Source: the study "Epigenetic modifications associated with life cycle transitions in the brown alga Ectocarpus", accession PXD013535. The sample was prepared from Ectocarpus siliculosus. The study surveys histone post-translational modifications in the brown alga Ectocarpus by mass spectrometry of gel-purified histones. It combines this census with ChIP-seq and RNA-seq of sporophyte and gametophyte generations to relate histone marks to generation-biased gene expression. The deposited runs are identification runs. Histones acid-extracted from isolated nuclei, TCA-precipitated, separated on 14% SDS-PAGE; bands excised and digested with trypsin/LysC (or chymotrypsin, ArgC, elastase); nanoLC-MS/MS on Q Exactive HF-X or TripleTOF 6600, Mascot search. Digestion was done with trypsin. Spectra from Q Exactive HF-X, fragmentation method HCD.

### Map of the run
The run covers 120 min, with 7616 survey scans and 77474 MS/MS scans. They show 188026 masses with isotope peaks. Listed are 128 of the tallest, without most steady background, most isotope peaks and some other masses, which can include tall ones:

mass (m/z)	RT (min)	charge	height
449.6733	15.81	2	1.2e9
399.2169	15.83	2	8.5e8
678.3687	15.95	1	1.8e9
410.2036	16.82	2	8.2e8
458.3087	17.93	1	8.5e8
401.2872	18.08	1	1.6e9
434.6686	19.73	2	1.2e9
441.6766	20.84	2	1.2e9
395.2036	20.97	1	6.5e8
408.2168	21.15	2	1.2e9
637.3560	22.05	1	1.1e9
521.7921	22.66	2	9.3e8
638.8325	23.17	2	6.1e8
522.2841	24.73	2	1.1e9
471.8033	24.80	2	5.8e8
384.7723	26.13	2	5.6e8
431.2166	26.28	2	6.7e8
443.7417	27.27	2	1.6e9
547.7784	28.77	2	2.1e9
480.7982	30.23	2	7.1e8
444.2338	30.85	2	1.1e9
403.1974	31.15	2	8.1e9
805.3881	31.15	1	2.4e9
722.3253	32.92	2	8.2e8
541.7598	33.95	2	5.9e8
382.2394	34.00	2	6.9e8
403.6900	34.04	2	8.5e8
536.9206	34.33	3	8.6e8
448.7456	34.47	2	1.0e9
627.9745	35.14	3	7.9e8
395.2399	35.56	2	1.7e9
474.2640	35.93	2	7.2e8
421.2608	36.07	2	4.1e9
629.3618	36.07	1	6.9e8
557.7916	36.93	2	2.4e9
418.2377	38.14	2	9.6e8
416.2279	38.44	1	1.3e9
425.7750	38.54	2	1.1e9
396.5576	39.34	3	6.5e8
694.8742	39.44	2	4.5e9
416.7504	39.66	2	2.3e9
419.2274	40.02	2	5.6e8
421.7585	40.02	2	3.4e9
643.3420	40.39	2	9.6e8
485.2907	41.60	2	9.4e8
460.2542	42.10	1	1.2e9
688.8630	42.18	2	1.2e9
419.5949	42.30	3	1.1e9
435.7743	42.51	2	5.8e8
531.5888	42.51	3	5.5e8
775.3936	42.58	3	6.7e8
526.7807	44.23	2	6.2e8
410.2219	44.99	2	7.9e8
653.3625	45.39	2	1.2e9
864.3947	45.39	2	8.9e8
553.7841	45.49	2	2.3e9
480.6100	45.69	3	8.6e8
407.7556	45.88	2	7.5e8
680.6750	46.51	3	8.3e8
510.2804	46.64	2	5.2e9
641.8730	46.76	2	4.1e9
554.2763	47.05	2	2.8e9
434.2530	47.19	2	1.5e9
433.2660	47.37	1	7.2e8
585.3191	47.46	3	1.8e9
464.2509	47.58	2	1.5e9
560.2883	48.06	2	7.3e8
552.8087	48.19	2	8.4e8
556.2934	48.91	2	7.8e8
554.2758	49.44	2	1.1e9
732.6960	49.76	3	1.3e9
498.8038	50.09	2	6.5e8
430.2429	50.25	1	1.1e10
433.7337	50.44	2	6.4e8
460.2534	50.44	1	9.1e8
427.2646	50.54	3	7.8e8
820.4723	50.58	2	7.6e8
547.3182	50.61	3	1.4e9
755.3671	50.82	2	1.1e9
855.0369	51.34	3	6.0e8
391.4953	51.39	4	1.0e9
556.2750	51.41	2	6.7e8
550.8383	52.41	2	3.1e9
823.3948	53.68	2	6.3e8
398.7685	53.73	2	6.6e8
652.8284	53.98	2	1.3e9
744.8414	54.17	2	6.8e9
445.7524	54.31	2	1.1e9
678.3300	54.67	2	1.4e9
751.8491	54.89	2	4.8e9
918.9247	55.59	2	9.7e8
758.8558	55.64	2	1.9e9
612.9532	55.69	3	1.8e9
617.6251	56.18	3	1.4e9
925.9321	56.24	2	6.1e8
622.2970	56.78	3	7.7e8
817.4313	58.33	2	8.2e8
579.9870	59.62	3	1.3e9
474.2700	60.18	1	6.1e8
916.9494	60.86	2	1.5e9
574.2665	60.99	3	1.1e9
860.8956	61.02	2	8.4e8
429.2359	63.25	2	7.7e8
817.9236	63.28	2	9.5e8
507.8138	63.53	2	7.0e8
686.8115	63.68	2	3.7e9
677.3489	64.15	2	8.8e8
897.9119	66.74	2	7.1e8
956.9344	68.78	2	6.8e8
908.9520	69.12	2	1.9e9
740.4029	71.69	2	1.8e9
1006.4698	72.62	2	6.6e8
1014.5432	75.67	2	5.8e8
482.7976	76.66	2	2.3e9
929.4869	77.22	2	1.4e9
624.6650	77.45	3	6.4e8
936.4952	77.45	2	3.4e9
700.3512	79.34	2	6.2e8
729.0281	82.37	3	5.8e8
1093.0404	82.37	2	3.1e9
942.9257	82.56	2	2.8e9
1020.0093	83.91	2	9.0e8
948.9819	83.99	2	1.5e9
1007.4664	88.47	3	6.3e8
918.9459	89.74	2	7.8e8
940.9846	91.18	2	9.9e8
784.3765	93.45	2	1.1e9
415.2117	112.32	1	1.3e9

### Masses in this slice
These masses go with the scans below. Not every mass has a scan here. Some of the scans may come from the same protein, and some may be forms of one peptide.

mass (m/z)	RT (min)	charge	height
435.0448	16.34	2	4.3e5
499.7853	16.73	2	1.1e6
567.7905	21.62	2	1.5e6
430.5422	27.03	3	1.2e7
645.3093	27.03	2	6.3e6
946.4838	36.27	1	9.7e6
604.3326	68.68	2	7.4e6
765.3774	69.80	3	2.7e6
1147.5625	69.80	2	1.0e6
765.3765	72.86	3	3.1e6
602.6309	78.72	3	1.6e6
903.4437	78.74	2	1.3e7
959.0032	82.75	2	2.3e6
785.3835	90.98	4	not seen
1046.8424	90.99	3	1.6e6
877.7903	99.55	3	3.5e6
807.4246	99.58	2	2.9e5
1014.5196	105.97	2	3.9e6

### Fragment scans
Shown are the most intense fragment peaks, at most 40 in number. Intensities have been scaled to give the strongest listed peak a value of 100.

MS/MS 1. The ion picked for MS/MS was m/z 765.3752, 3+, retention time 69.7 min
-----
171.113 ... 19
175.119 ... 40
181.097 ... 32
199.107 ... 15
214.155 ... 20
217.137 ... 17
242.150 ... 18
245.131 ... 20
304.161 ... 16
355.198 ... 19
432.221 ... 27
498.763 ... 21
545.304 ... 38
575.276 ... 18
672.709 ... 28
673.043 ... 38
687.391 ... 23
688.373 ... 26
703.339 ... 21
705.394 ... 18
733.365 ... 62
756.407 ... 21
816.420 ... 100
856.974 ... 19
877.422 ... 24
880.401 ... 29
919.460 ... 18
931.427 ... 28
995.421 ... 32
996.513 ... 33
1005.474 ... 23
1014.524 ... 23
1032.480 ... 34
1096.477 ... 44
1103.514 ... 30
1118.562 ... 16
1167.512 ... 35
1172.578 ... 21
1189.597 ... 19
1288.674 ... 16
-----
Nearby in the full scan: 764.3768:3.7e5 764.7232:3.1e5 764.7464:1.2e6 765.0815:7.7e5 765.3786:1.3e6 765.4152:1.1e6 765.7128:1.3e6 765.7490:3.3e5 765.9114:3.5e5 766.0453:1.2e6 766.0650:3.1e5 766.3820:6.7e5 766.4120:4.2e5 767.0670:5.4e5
Peptide candidates:
1. IPSAVGYQPTLATDM[Oxidation]GMLQER	firm, 99%
Protein: ATP synthase subunit beta (Esi_0327_0021, D7FXG1)
Peak labels:
175.12 y1 +R
304.16 y2 +E
432.22 y3 +Q
545.30 y4 +L
733.37 y6 +GM
880.40 y7 +M[Oxidation]
995.42 y8 +D
1096.48 y9 +T
1167.51 y10 +A
688.37 b7
816.42 b8 +Q
1014.52 b10 +PT
931.43 y8-CH4SO
1032.48 y9-CH4SO
1103.51 y10-CH4SO
996.51 b10-H2O
171.11 int. AV
181.10 int. PT-H2O
199.11 int. PT
217.14 int. ML-CO
245.13 int. ML
355.20 int. PSAV
Likely also present: QIVALQSAIDNMAR/2 at m/z 765.41, with b2 242.15, y8 877.42, y9 1005.47, y10 1118.56, y11 1189.60, y12 1288.67

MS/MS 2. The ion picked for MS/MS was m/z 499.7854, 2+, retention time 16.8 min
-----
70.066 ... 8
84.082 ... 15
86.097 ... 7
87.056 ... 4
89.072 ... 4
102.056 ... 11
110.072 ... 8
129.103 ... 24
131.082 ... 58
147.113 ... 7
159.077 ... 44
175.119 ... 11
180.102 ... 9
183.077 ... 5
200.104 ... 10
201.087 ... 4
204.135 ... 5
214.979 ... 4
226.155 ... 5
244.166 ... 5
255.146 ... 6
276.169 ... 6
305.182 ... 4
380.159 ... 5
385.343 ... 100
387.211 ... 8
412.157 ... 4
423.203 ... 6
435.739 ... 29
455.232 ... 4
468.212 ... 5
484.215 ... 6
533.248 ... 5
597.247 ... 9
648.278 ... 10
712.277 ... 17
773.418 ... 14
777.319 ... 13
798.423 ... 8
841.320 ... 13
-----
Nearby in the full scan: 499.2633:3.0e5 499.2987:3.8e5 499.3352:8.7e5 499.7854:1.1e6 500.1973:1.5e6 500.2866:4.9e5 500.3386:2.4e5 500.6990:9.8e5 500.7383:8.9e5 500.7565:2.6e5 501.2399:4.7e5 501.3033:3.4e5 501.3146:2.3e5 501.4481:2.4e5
Peptide candidates:
1. KPPAASAAGTK	good, 90%
Protein: Uncharacterized protein (Esi_0331_0023, D7FXS9)
Peak labels:
147.11 y1 +K
305.18 y3 +GT
773.42 y9
387.21 y9++
435.74 y10++ +P
226.16 b2 +KP
129.10 y1-H2O
70.07 immonium P
84.08 immonium K-NH3

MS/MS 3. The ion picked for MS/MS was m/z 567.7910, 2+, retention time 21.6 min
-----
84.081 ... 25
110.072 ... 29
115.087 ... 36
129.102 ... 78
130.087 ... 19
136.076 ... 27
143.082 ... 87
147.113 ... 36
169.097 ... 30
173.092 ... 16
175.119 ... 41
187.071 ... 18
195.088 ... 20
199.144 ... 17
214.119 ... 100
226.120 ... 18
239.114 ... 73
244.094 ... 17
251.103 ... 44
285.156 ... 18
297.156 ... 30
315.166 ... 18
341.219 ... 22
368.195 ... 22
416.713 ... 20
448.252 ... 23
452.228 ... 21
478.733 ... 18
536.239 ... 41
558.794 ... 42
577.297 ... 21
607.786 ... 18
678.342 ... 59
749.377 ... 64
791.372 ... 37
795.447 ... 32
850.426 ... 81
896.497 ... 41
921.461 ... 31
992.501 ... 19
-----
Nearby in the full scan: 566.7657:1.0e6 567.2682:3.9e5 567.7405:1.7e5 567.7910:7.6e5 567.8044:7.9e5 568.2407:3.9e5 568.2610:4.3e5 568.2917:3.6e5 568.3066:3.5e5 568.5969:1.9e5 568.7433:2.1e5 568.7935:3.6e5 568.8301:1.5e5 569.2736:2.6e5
Peptide candidates:
1. AAAATATEATTR	firm, 99%
Protein: Uncharacterized protein (Esi_0331_0023, D7FXS9)
Peak labels:
175.12 y1 +R
448.25 y4 +ATT
577.30 y5 +E
678.34 y6 +T
749.38 y7 +A
850.43 y8 +T
921.46 y9 +A
992.50 y10 +A
143.08 b2 +AA
214.12 b3 +A
285.16 b4 +A
416.71 y8-H2O++
452.23 y9-H2O++
368.20 b5-H2O
115.09 a2
173.09 int. AT
315.17 int. AAAT

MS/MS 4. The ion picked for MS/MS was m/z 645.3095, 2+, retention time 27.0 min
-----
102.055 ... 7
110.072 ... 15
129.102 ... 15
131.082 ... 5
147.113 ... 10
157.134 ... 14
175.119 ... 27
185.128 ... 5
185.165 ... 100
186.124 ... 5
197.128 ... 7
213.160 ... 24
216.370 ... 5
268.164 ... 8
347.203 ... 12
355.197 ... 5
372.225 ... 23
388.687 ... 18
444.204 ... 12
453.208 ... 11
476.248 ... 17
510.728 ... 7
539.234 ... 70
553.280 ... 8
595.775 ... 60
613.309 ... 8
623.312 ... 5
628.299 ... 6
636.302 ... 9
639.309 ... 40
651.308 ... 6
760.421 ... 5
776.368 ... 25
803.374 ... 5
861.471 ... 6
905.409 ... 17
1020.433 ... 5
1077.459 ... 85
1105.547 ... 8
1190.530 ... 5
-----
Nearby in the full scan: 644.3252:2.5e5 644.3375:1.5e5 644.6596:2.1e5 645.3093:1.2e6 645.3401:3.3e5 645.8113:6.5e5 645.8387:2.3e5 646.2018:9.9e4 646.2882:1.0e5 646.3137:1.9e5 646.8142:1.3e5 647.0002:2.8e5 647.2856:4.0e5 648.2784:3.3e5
Peptide candidates:
1. VIGDEHYETAR	firm, 99%
Protein: ATP synthase subunit beta (Esi_0327_0021, D7FXG1)
Peak labels:
175.12 y1 +R
347.20 y3 +TA
476.25 y4 +E
639.31 y5 +Y
776.37 y6 +H
388.69 y6++
905.41 y7 +E
453.21 y7++
1020.43 y8 +D
510.73 y8++
1077.46 y9 +G
539.23 y9++
1190.53 y10 +I
595.78 y10++
213.16 b2 +VI
651.31 b6
444.20 y7-H2O++
185.17 a2
623.31 a6
636.30 prec-H2O++
102.06 immonium E
110.07 immonium H

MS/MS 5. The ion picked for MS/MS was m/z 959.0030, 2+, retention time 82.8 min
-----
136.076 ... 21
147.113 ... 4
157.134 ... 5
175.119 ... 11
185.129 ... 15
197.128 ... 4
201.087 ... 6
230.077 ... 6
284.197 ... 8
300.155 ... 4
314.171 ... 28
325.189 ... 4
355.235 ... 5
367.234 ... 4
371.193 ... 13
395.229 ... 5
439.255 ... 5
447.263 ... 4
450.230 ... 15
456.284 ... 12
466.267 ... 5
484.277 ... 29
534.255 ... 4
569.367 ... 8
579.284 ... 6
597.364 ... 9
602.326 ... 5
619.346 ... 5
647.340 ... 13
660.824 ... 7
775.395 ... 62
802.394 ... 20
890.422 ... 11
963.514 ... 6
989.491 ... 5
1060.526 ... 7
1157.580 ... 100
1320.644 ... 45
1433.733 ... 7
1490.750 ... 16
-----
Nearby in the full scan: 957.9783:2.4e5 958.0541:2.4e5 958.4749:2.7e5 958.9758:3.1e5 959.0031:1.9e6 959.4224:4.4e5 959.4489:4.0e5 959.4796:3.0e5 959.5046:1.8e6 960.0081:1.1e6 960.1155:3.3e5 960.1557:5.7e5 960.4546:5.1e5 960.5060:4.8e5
Peptide candidates:
1. IAELGIYPAVDPLDSTSR	firm, 99%
Protein: ATP synthase subunit beta (Esi_0327_0021, D7FXG1)
Peak labels:
175.12 y1 +R
450.23 y4 +STS
775.40 y7 +PLD
890.42 y8 +D
989.49 y9 +V
1060.53 y10 +A
1157.58 y11 +P
1320.64 y12 +Y
660.82 y12++
1433.73 y13 +I
1490.75 y14 +G
185.13 b2 +IA
314.17 b3 +E
484.28 b5 +LG
597.36 b6 +I
466.27 b5-H2O
157.13 a2
456.28 a5
569.37 a6
201.09 int. AE
284.20 int. LGI
300.16 int. ELG
371.19 int. AELG
447.26 int. LGIY
136.08 immonium Y

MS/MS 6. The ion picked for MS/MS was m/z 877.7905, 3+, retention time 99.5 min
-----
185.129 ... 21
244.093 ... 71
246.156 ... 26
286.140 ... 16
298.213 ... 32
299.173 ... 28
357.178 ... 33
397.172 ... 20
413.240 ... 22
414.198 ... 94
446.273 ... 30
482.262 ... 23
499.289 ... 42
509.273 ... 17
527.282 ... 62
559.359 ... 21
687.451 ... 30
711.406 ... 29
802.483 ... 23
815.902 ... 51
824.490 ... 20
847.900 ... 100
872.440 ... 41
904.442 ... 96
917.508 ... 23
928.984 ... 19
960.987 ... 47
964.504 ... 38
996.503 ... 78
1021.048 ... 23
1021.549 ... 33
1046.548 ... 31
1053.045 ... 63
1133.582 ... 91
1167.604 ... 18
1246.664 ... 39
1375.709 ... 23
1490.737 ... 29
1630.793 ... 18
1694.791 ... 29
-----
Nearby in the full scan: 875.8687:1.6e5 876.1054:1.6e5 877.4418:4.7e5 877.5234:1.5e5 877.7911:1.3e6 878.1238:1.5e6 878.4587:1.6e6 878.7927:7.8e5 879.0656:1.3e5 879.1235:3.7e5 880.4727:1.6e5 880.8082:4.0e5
Peptide candidates:
1. GLQEIIAILGMDELSEDDKLTVAR picked at isotope +2	fair, 70%
2. GLQ[Deamidated]EIIAILGMDELSEDDKLTVAR picked at isotope +1	speculative, 20%
Protein: ATP synthase subunit beta (Esi_0327_0021, D7FXG1)
Peak labels, taking the likeliest candidate:
246.16 y2 +AR
446.27 y4 +TV
559.36 y5 +L
687.45 y6 +K
802.48 y7 +D
917.51 y8 +D
1046.55 y9 +E
1133.58 y10 +S
1246.66 y11 +L
1375.71 y12 +E
1490.74 y13 +D
299.17 b3 +GLQ
298.21 int. IIA

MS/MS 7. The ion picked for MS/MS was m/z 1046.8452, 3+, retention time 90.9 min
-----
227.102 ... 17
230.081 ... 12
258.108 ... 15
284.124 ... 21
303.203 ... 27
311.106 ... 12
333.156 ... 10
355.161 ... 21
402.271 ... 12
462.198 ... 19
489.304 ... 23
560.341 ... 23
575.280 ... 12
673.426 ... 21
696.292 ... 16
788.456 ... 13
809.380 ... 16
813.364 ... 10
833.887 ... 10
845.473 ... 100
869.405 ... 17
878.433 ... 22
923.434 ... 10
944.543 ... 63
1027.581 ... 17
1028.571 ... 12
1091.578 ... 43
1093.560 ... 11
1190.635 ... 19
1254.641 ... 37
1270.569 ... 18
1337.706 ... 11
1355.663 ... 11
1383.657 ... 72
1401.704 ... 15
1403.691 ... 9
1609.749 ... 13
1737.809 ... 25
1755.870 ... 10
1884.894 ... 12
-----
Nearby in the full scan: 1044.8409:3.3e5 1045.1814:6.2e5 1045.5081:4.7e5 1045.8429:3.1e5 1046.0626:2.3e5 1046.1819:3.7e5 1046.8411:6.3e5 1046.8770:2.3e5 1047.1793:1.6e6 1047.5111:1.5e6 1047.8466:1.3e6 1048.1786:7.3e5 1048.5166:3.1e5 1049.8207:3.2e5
Peptide candidates:
1. GFQEILSGAHDDLPEGAFYM[Oxidation]VGDIASVGVK	firm, 99%
Protein: ATP synthase subunit beta (Esi_0327_0021, D7FXG1)
Peak labels:
303.20 y3 +GVK
402.27 y4 +V
489.30 y5 +S
560.34 y6 +A
673.43 y7 +I
788.46 y8 +D
845.47 y9 +G
944.54 y10 +V
1091.58 y11 +M[Oxidation]
1254.64 y12 +Y
1401.70 y13 +F
1755.87 y17
878.43 y17++
1403.69 y27++
333.16 b3 +GFQ
462.20 b4 +E
575.28 b5 +I
1270.57 b12
1383.66 b13 +L
1609.75 b15 +PE
833.89 b16++ +G
1737.81 b17 +A
869.41 b17++
1884.89 b18 +F
1027.58 y11-CH4SO
1190.64 y12-CH4SO
1337.71 y13-CH4SO
1355.66 a13
227.10 int. PE
258.11 int. QE
284.12 int. PEG
311.11 int. YM[Oxidation]
355.16 int. PEGA

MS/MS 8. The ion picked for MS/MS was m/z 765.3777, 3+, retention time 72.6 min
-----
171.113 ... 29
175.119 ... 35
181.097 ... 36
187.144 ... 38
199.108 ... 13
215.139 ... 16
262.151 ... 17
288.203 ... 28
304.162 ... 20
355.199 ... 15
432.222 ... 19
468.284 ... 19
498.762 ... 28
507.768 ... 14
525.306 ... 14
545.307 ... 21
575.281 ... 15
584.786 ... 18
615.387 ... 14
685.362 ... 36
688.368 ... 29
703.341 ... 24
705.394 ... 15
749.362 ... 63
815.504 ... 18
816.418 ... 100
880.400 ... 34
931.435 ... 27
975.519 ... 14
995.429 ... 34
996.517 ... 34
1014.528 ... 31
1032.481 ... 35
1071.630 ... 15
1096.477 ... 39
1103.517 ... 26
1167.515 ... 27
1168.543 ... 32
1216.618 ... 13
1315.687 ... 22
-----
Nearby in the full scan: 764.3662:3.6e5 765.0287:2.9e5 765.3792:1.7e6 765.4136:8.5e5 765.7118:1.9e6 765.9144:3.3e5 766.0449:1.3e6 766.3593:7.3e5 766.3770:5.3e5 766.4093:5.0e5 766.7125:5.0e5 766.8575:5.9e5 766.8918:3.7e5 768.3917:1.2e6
The same precursor as scan 1, but 3 min later. A modification may sit on another residue here, which would move the fragments between the two sites. The peaks in common include that scan's y1, y2, y3, y4, y7, y8, y9 and y10.
Peptide candidates:
1. IPSAVGYQPTLATDMGM[Oxidation]LQER	firm, 98%
Protein: ATP synthase subunit beta (Esi_0327_0021, D7FXG1)
Peak labels:
175.12 y1 +R
304.16 y2 +E
432.22 y3 +Q
545.31 y4 +L
749.36 y6 +GM[Oxidation]
880.40 y7 +M
995.43 y8 +D
1096.48 y9 +T
1167.52 y10 +A
468.28 b5
525.31 b6 +G
688.37 b7 +Y
1014.53 b10 +QPT
685.36 y6-CH4SO
931.44 y8-CH4SO
1032.48 y9-CH4SO
1103.52 y10-CH4SO
996.52 b10-H2O
171.11 int. AV
181.10 int. PT-H2O
187.14 int. TL-CO
199.11 int. PT
215.14 int. TL
355.20 int. PSAV
575.28 int. PSAVGY

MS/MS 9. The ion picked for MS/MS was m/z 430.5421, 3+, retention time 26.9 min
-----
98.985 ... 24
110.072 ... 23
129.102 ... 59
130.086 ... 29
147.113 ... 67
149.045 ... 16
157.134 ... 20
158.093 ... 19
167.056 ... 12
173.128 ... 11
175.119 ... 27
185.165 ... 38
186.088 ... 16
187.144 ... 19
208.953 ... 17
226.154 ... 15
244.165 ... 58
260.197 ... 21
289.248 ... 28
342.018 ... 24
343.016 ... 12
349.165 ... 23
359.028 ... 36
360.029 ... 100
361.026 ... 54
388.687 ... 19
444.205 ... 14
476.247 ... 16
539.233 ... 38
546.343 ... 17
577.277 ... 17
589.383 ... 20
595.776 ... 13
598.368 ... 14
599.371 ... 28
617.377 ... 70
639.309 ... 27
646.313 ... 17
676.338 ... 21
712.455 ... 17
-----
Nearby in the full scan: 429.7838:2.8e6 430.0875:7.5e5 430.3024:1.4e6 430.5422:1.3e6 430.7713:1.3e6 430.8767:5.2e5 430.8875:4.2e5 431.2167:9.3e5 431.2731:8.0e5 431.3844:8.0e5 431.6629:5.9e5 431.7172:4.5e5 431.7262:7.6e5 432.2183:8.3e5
The same neutral mass as scan 4, in a different charge state and at about the same time. Shared peaks include that scan's y1, y4, y5, y6++, y9++ and y10++.
Peptide candidates:
1. VIGDEHYETAR	firm, 99%
Protein: ATP synthase subunit beta (Esi_0327_0021, D7FXG1)
Peak labels:
175.12 y1 +R
476.25 y4 +ETA
639.31 y5 +Y
388.69 y6++ +H
539.23 y9++ +GDE
595.78 y10++ +I
158.09 y1-NH3
444.21 y7-H2O++
185.17 a2
110.07 immonium H

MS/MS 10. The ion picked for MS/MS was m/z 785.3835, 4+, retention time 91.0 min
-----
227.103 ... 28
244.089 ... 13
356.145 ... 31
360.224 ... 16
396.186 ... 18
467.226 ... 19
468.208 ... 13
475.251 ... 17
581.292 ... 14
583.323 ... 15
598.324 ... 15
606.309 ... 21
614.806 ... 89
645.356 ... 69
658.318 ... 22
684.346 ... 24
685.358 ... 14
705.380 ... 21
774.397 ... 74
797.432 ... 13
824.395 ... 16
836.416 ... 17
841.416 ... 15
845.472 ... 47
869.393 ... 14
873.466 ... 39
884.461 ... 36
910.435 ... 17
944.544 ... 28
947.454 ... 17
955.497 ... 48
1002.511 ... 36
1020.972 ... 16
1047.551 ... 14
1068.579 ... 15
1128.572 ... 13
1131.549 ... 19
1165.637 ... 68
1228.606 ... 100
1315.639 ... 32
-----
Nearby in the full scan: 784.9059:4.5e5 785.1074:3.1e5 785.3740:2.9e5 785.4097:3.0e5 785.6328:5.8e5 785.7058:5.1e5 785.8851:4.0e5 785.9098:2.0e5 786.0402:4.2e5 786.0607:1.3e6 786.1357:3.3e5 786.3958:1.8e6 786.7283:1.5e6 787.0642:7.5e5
Same neutral mass as scan 7, at another charge and at about the same time. The peaks in common include scan 7's b17++, y9 and y10.
Peptide candidates:
1. GFQEILSGAHDDLPEGAFYM[Oxidation]VGDIASVGVK	tentative, 60%
Protein: ATP synthase subunit beta (Esi_0327_0021, D7FXG1), if the peptide is right
Peak labels:
845.47 y9
944.54 y10 +V
869.39 b17++
Likely also present: ENLGALGWSLSPEEVEGLDAAAK/3 at m/z 786.06, with y4 360.22, y5 475.25, y7 645.36, y8 774.40, b8 841.42, y9 873.47, y10 1002.51, b11 1128.57, y11 1131.55, y12 1228.61, y13 1315.64

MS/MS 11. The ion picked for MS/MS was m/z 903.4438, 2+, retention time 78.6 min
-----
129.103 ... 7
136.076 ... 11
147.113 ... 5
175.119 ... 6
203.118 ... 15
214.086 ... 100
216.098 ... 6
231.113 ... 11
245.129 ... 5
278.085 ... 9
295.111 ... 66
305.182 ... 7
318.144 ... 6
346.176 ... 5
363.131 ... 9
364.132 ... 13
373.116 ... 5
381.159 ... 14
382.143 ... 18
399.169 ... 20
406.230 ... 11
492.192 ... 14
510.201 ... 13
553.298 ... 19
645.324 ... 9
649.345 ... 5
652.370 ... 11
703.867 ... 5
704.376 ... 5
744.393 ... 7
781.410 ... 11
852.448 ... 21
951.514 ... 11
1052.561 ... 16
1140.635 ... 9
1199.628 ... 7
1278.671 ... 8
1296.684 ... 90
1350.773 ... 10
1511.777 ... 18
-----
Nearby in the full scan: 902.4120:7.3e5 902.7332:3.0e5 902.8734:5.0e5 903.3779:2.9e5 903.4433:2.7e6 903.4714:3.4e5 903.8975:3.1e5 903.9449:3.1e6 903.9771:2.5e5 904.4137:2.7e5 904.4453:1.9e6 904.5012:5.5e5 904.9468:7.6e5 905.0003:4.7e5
Peptide candidates:
1. FM[Oxidation]SQPFTVAEVFTGTK	firm, 99%
Protein: ATP synthase subunit beta (Esi_0327_0021, D7FXG1)
Peak labels:
147.11 y1 +K
305.18 y3 +GT
406.23 y4 +T
553.30 y5 +F
652.37 y6 +V
781.41 y7 +E
852.45 y8 +A
951.51 y9 +V
1052.56 y10 +T
1199.63 y11 +F
1296.68 y12 +P
1511.78 y14 +SQ
295.11 b2 +FM[Oxidation]
382.14 b3 +S
510.20 b4 +Q
129.10 y1-H2O
1278.67 y12-H2O
703.87 y13-H2O++
231.11 b2-CH4SO
318.14 b3-CH4SO
364.13 b3-H2O
492.19 b4-H2O
216.10 int. SQ
245.13 int. PF
346.18 int. PFT
363.13 int. M[Oxidation]SQ
645.32 int. PFTVAE

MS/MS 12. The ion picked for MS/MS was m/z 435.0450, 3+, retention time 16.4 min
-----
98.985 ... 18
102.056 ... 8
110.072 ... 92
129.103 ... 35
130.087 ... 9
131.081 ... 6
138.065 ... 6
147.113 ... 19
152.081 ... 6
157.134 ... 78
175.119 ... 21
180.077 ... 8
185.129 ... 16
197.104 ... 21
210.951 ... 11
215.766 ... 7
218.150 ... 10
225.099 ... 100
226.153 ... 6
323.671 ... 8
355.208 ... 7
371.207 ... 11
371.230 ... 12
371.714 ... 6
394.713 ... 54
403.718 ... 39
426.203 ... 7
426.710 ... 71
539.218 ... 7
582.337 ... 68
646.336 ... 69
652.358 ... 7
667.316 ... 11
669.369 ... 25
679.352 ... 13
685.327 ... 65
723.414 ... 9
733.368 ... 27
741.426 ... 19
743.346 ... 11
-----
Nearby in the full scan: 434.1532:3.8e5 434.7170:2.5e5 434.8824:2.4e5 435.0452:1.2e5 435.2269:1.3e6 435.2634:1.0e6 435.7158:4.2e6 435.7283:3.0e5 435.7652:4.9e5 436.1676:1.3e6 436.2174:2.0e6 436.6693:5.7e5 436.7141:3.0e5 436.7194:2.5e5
Peptide candidates: none found

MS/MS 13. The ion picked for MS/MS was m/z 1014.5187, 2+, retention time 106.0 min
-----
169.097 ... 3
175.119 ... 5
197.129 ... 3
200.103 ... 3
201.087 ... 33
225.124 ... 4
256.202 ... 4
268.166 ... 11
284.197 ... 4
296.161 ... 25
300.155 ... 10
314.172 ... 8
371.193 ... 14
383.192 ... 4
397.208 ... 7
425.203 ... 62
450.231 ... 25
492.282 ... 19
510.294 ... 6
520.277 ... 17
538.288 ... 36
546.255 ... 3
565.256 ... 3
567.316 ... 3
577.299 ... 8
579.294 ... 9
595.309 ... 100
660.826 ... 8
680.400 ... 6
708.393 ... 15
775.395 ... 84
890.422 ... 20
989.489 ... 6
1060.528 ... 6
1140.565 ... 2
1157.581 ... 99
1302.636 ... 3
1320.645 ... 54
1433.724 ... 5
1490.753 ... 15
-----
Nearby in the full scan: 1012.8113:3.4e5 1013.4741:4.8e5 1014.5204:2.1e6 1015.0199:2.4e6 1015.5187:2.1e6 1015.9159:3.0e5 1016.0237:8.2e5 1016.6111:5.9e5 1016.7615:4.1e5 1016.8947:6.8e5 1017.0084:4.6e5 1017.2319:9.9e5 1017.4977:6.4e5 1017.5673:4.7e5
Relative to scan 5, the neutral mass is about 111.03 Da heavier. The peaks in common include that scan's y8, y9, y10, y11, y12, y12++, y13 and y14. Shifted by that mass: scan 5's b2 to 296.16 (b3 here), b3 to 425.20 (b4 here), b5 to 595.31 (b6 here), b6 to 708.39 (b7 here).
Peptide candidates:
1. [Gln->pyro-Glu]-QIAELGIYPAVDPLDSTSR	firm, 99%
Protein: ATP synthase subunit beta (Esi_0327_0021, D7FXG1)
Peak labels:
175.12 y1 +R
450.23 y4 +STS
565.26 y5 +D
775.40 y7 +PL
890.42 y8 +D
989.49 y9 +V
1060.53 y10 +A
1157.58 y11 +P
579.29 y11++
1320.65 y12 +Y
660.83 y12++
1433.72 y13 +I
1490.75 y14 +G
225.12 b2 +[Gln->pyro-Glu]-QI
296.16 b3 +A
425.20 b4 +E
538.29 b5 +L
595.31 b6 +G
708.39 b7 +I
1302.64 y12-H2O
520.28 b5-H2O
577.30 b6-H2O
197.13 a2
268.17 a3
397.21 a4
510.29 a5
567.32 a6
680.40 a7
169.10 int. PA
201.09 int. AE
284.20 int. LGI
300.16 int. ELG
314.17 int. IAE
371.19 int. AELG
383.19 int. PAVD

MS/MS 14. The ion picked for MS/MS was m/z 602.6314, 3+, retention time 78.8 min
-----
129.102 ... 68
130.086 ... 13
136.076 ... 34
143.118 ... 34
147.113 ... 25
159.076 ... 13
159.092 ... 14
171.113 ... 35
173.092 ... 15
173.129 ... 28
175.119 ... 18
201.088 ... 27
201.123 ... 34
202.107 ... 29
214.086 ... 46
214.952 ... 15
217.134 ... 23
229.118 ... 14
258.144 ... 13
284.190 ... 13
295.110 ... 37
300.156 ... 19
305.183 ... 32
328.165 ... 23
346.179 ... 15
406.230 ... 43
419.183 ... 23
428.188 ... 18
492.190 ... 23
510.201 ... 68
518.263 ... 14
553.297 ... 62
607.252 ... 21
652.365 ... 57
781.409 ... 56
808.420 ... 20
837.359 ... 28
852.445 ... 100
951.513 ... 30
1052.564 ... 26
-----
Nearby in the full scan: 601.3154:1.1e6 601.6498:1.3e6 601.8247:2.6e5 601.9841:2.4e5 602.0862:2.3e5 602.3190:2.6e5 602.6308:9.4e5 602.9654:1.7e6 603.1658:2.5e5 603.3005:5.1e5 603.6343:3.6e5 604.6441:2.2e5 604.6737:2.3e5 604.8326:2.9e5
The same neutral mass as scan 11, at another charge and at about the same time. Recurring here: scan 11's y3, y4, y5, y6, y7, y8, y9 and y10.
Peptide candidates:
1. FM[Oxidation]SQPFTVAEVFTGTK	firm, 99%
Protein: ATP synthase subunit beta (Esi_0327_0021, D7FXG1)
Peak labels:
147.11 y1 +K
305.18 y3 +GT
406.23 y4 +T
553.30 y5 +F
652.37 y6 +V
781.41 y7 +E
852.45 y8 +A
951.51 y9 +V
1052.56 y10 +T
295.11 b2 +FM[Oxidation]
510.20 b4 +SQ
607.25 b5 +P
129.10 y1-H2O
130.09 y1-NH3
492.19 b4-H2O
837.36 b7-H2O
143.12 int. VA-CO
159.08 int. TG
171.11 int. VA
173.09 int. AE-CO
173.13 int. TV-CO
201.09 int. AE
201.12 int. TV
229.12 int. EV
300.16 int. VAE

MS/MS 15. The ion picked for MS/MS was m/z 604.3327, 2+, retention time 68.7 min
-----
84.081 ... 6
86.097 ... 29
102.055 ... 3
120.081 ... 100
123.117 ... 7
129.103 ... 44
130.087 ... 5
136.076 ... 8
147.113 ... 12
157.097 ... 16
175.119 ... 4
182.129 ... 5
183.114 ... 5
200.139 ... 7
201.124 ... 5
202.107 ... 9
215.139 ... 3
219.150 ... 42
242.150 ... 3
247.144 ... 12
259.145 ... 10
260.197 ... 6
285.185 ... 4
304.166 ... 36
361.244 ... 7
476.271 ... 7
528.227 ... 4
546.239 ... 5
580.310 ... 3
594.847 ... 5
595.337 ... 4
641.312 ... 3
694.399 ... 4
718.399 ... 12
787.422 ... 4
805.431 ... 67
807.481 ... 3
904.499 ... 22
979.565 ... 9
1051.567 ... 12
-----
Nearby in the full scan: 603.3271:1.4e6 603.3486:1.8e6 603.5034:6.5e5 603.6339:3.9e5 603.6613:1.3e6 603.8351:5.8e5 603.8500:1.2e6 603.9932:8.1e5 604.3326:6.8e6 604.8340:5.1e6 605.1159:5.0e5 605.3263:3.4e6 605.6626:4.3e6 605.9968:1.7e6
Peptide candidates:
1. GVFVSLEDTIK	firm, 99%
Protein: ATP synthase subunit beta (Esi_0327_0021, D7FXG1)
Peak labels:
147.11 y1 +K
260.20 y2 +I
361.24 y3 +T
476.27 y4 +D
718.40 y6 +LE
805.43 y7 +S
904.50 y8 +V
1051.57 y9 +F
157.10 b2 +GV
304.17 b3 +F
130.09 y1-NH3
787.42 y7-H2O
129.10 a2
183.11 int. SL-H2O
201.12 int. SL
215.14 int. TI
219.15 int. VF-CO
247.14 int. VF
84.08 immonium K-NH3
86.10 immonium L/I
102.06 immonium E
120.08 immonium F

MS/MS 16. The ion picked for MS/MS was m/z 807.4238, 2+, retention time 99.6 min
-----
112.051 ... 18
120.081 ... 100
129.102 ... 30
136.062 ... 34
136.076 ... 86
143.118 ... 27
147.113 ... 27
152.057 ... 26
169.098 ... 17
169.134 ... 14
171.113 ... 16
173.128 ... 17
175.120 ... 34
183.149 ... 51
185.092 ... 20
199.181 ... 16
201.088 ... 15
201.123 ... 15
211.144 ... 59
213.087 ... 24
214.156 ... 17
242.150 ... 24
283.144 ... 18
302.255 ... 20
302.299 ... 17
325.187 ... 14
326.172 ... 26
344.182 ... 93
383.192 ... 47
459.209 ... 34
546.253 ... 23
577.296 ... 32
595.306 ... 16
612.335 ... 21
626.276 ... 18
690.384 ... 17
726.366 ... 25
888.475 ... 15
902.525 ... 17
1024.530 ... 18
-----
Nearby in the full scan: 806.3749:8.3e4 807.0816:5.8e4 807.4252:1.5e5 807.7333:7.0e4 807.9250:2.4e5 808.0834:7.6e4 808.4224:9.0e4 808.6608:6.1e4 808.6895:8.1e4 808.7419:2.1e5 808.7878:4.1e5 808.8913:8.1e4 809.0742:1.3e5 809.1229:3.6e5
Peptide candidates:
1. QIAELGIYPAVDPLD	fair, 65%
Protein: ATP synthase subunit beta (Esi_0327_0021, D7FXG1), if the peptide is right
Peak labels:
344.18 y3 +PLD
459.21 y4 +D
726.37 y7 +PAV
242.15 b2 +QI
612.34 b6
888.48 b8 +IY
326.17 y3-H2O
595.31 b6-NH3
214.16 a2
383.19 int. PAVD
136.08 immonium Y

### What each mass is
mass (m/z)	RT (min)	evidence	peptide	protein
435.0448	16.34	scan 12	unknown	-
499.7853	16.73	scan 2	KPPAASAAGTK	Uncharacterized protein (D7FXS9)
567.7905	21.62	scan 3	AAAATATEATTR	Uncharacterized protein (D7FXS9)
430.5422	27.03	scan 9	VIGDEHYETAR	ATP synthase subunit beta (D7FXG1)
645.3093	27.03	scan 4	VIGDEHYETAR	ATP synthase subunit beta (D7FXG1)
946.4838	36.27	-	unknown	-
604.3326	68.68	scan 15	GVFVSLEDTIK	ATP synthase subunit beta (D7FXG1)
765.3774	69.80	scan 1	IPSAVGYQPTLATDM[Oxidation]GMLQER	ATP synthase subunit beta (D7FXG1)
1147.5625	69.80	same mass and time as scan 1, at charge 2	IPSAVGYQPTLATDM[Oxidation]GMLQER	ATP synthase subunit beta (D7FXG1)
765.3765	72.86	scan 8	IPSAVGYQPTLATDMGM[Oxidation]LQER	ATP synthase subunit beta (D7FXG1)
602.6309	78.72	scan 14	FM[Oxidation]SQPFTVAEVFTGTK	ATP synthase subunit beta (D7FXG1)
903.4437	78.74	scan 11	FM[Oxidation]SQPFTVAEVFTGTK	ATP synthase subunit beta (D7FXG1)
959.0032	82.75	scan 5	IAELGIYPAVDPLDSTSR	ATP synthase subunit beta (D7FXG1)
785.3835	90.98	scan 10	GFQEILSGAHDDLPEGAFYM[Oxidation]VGDIASVGVK (uncertain)	ATP synthase subunit beta (D7FXG1), if the peptide is right
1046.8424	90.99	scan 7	GFQEILSGAHDDLPEGAFYM[Oxidation]VGDIASVGVK	ATP synthase subunit beta (D7FXG1)
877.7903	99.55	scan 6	GLQEIIAILGMDELSEDDKLTVAR picked at isotope +2 (uncertain)	ATP synthase subunit beta (D7FXG1)
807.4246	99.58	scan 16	QIAELGIYPAVDPLD (uncertain)	ATP synthase subunit beta (D7FXG1), if the peptide is right
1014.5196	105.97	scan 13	[Gln->pyro-Glu]-QIAELGIYPAVDPLDSTSR	ATP synthase subunit beta (D7FXG1)

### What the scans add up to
- Scans 1, 4, 5, 6, 7, 8, 9, 11, 13, 14 and 15: 8 peptides of ATP synthase subunit beta (Esi_0327_0021, D7FXG1). These scans cover residues 305-325, 368-386, 392-402, 413-436 and 443-499 of its 508 residues. Scans 10 and 16 may belong here too.
- Scans 2 and 3: 2 peptides of Uncharacterized protein (Esi_0331_0023, D7FXS9). These scans cover residues 152-162 and 180-191 of its 642 residues.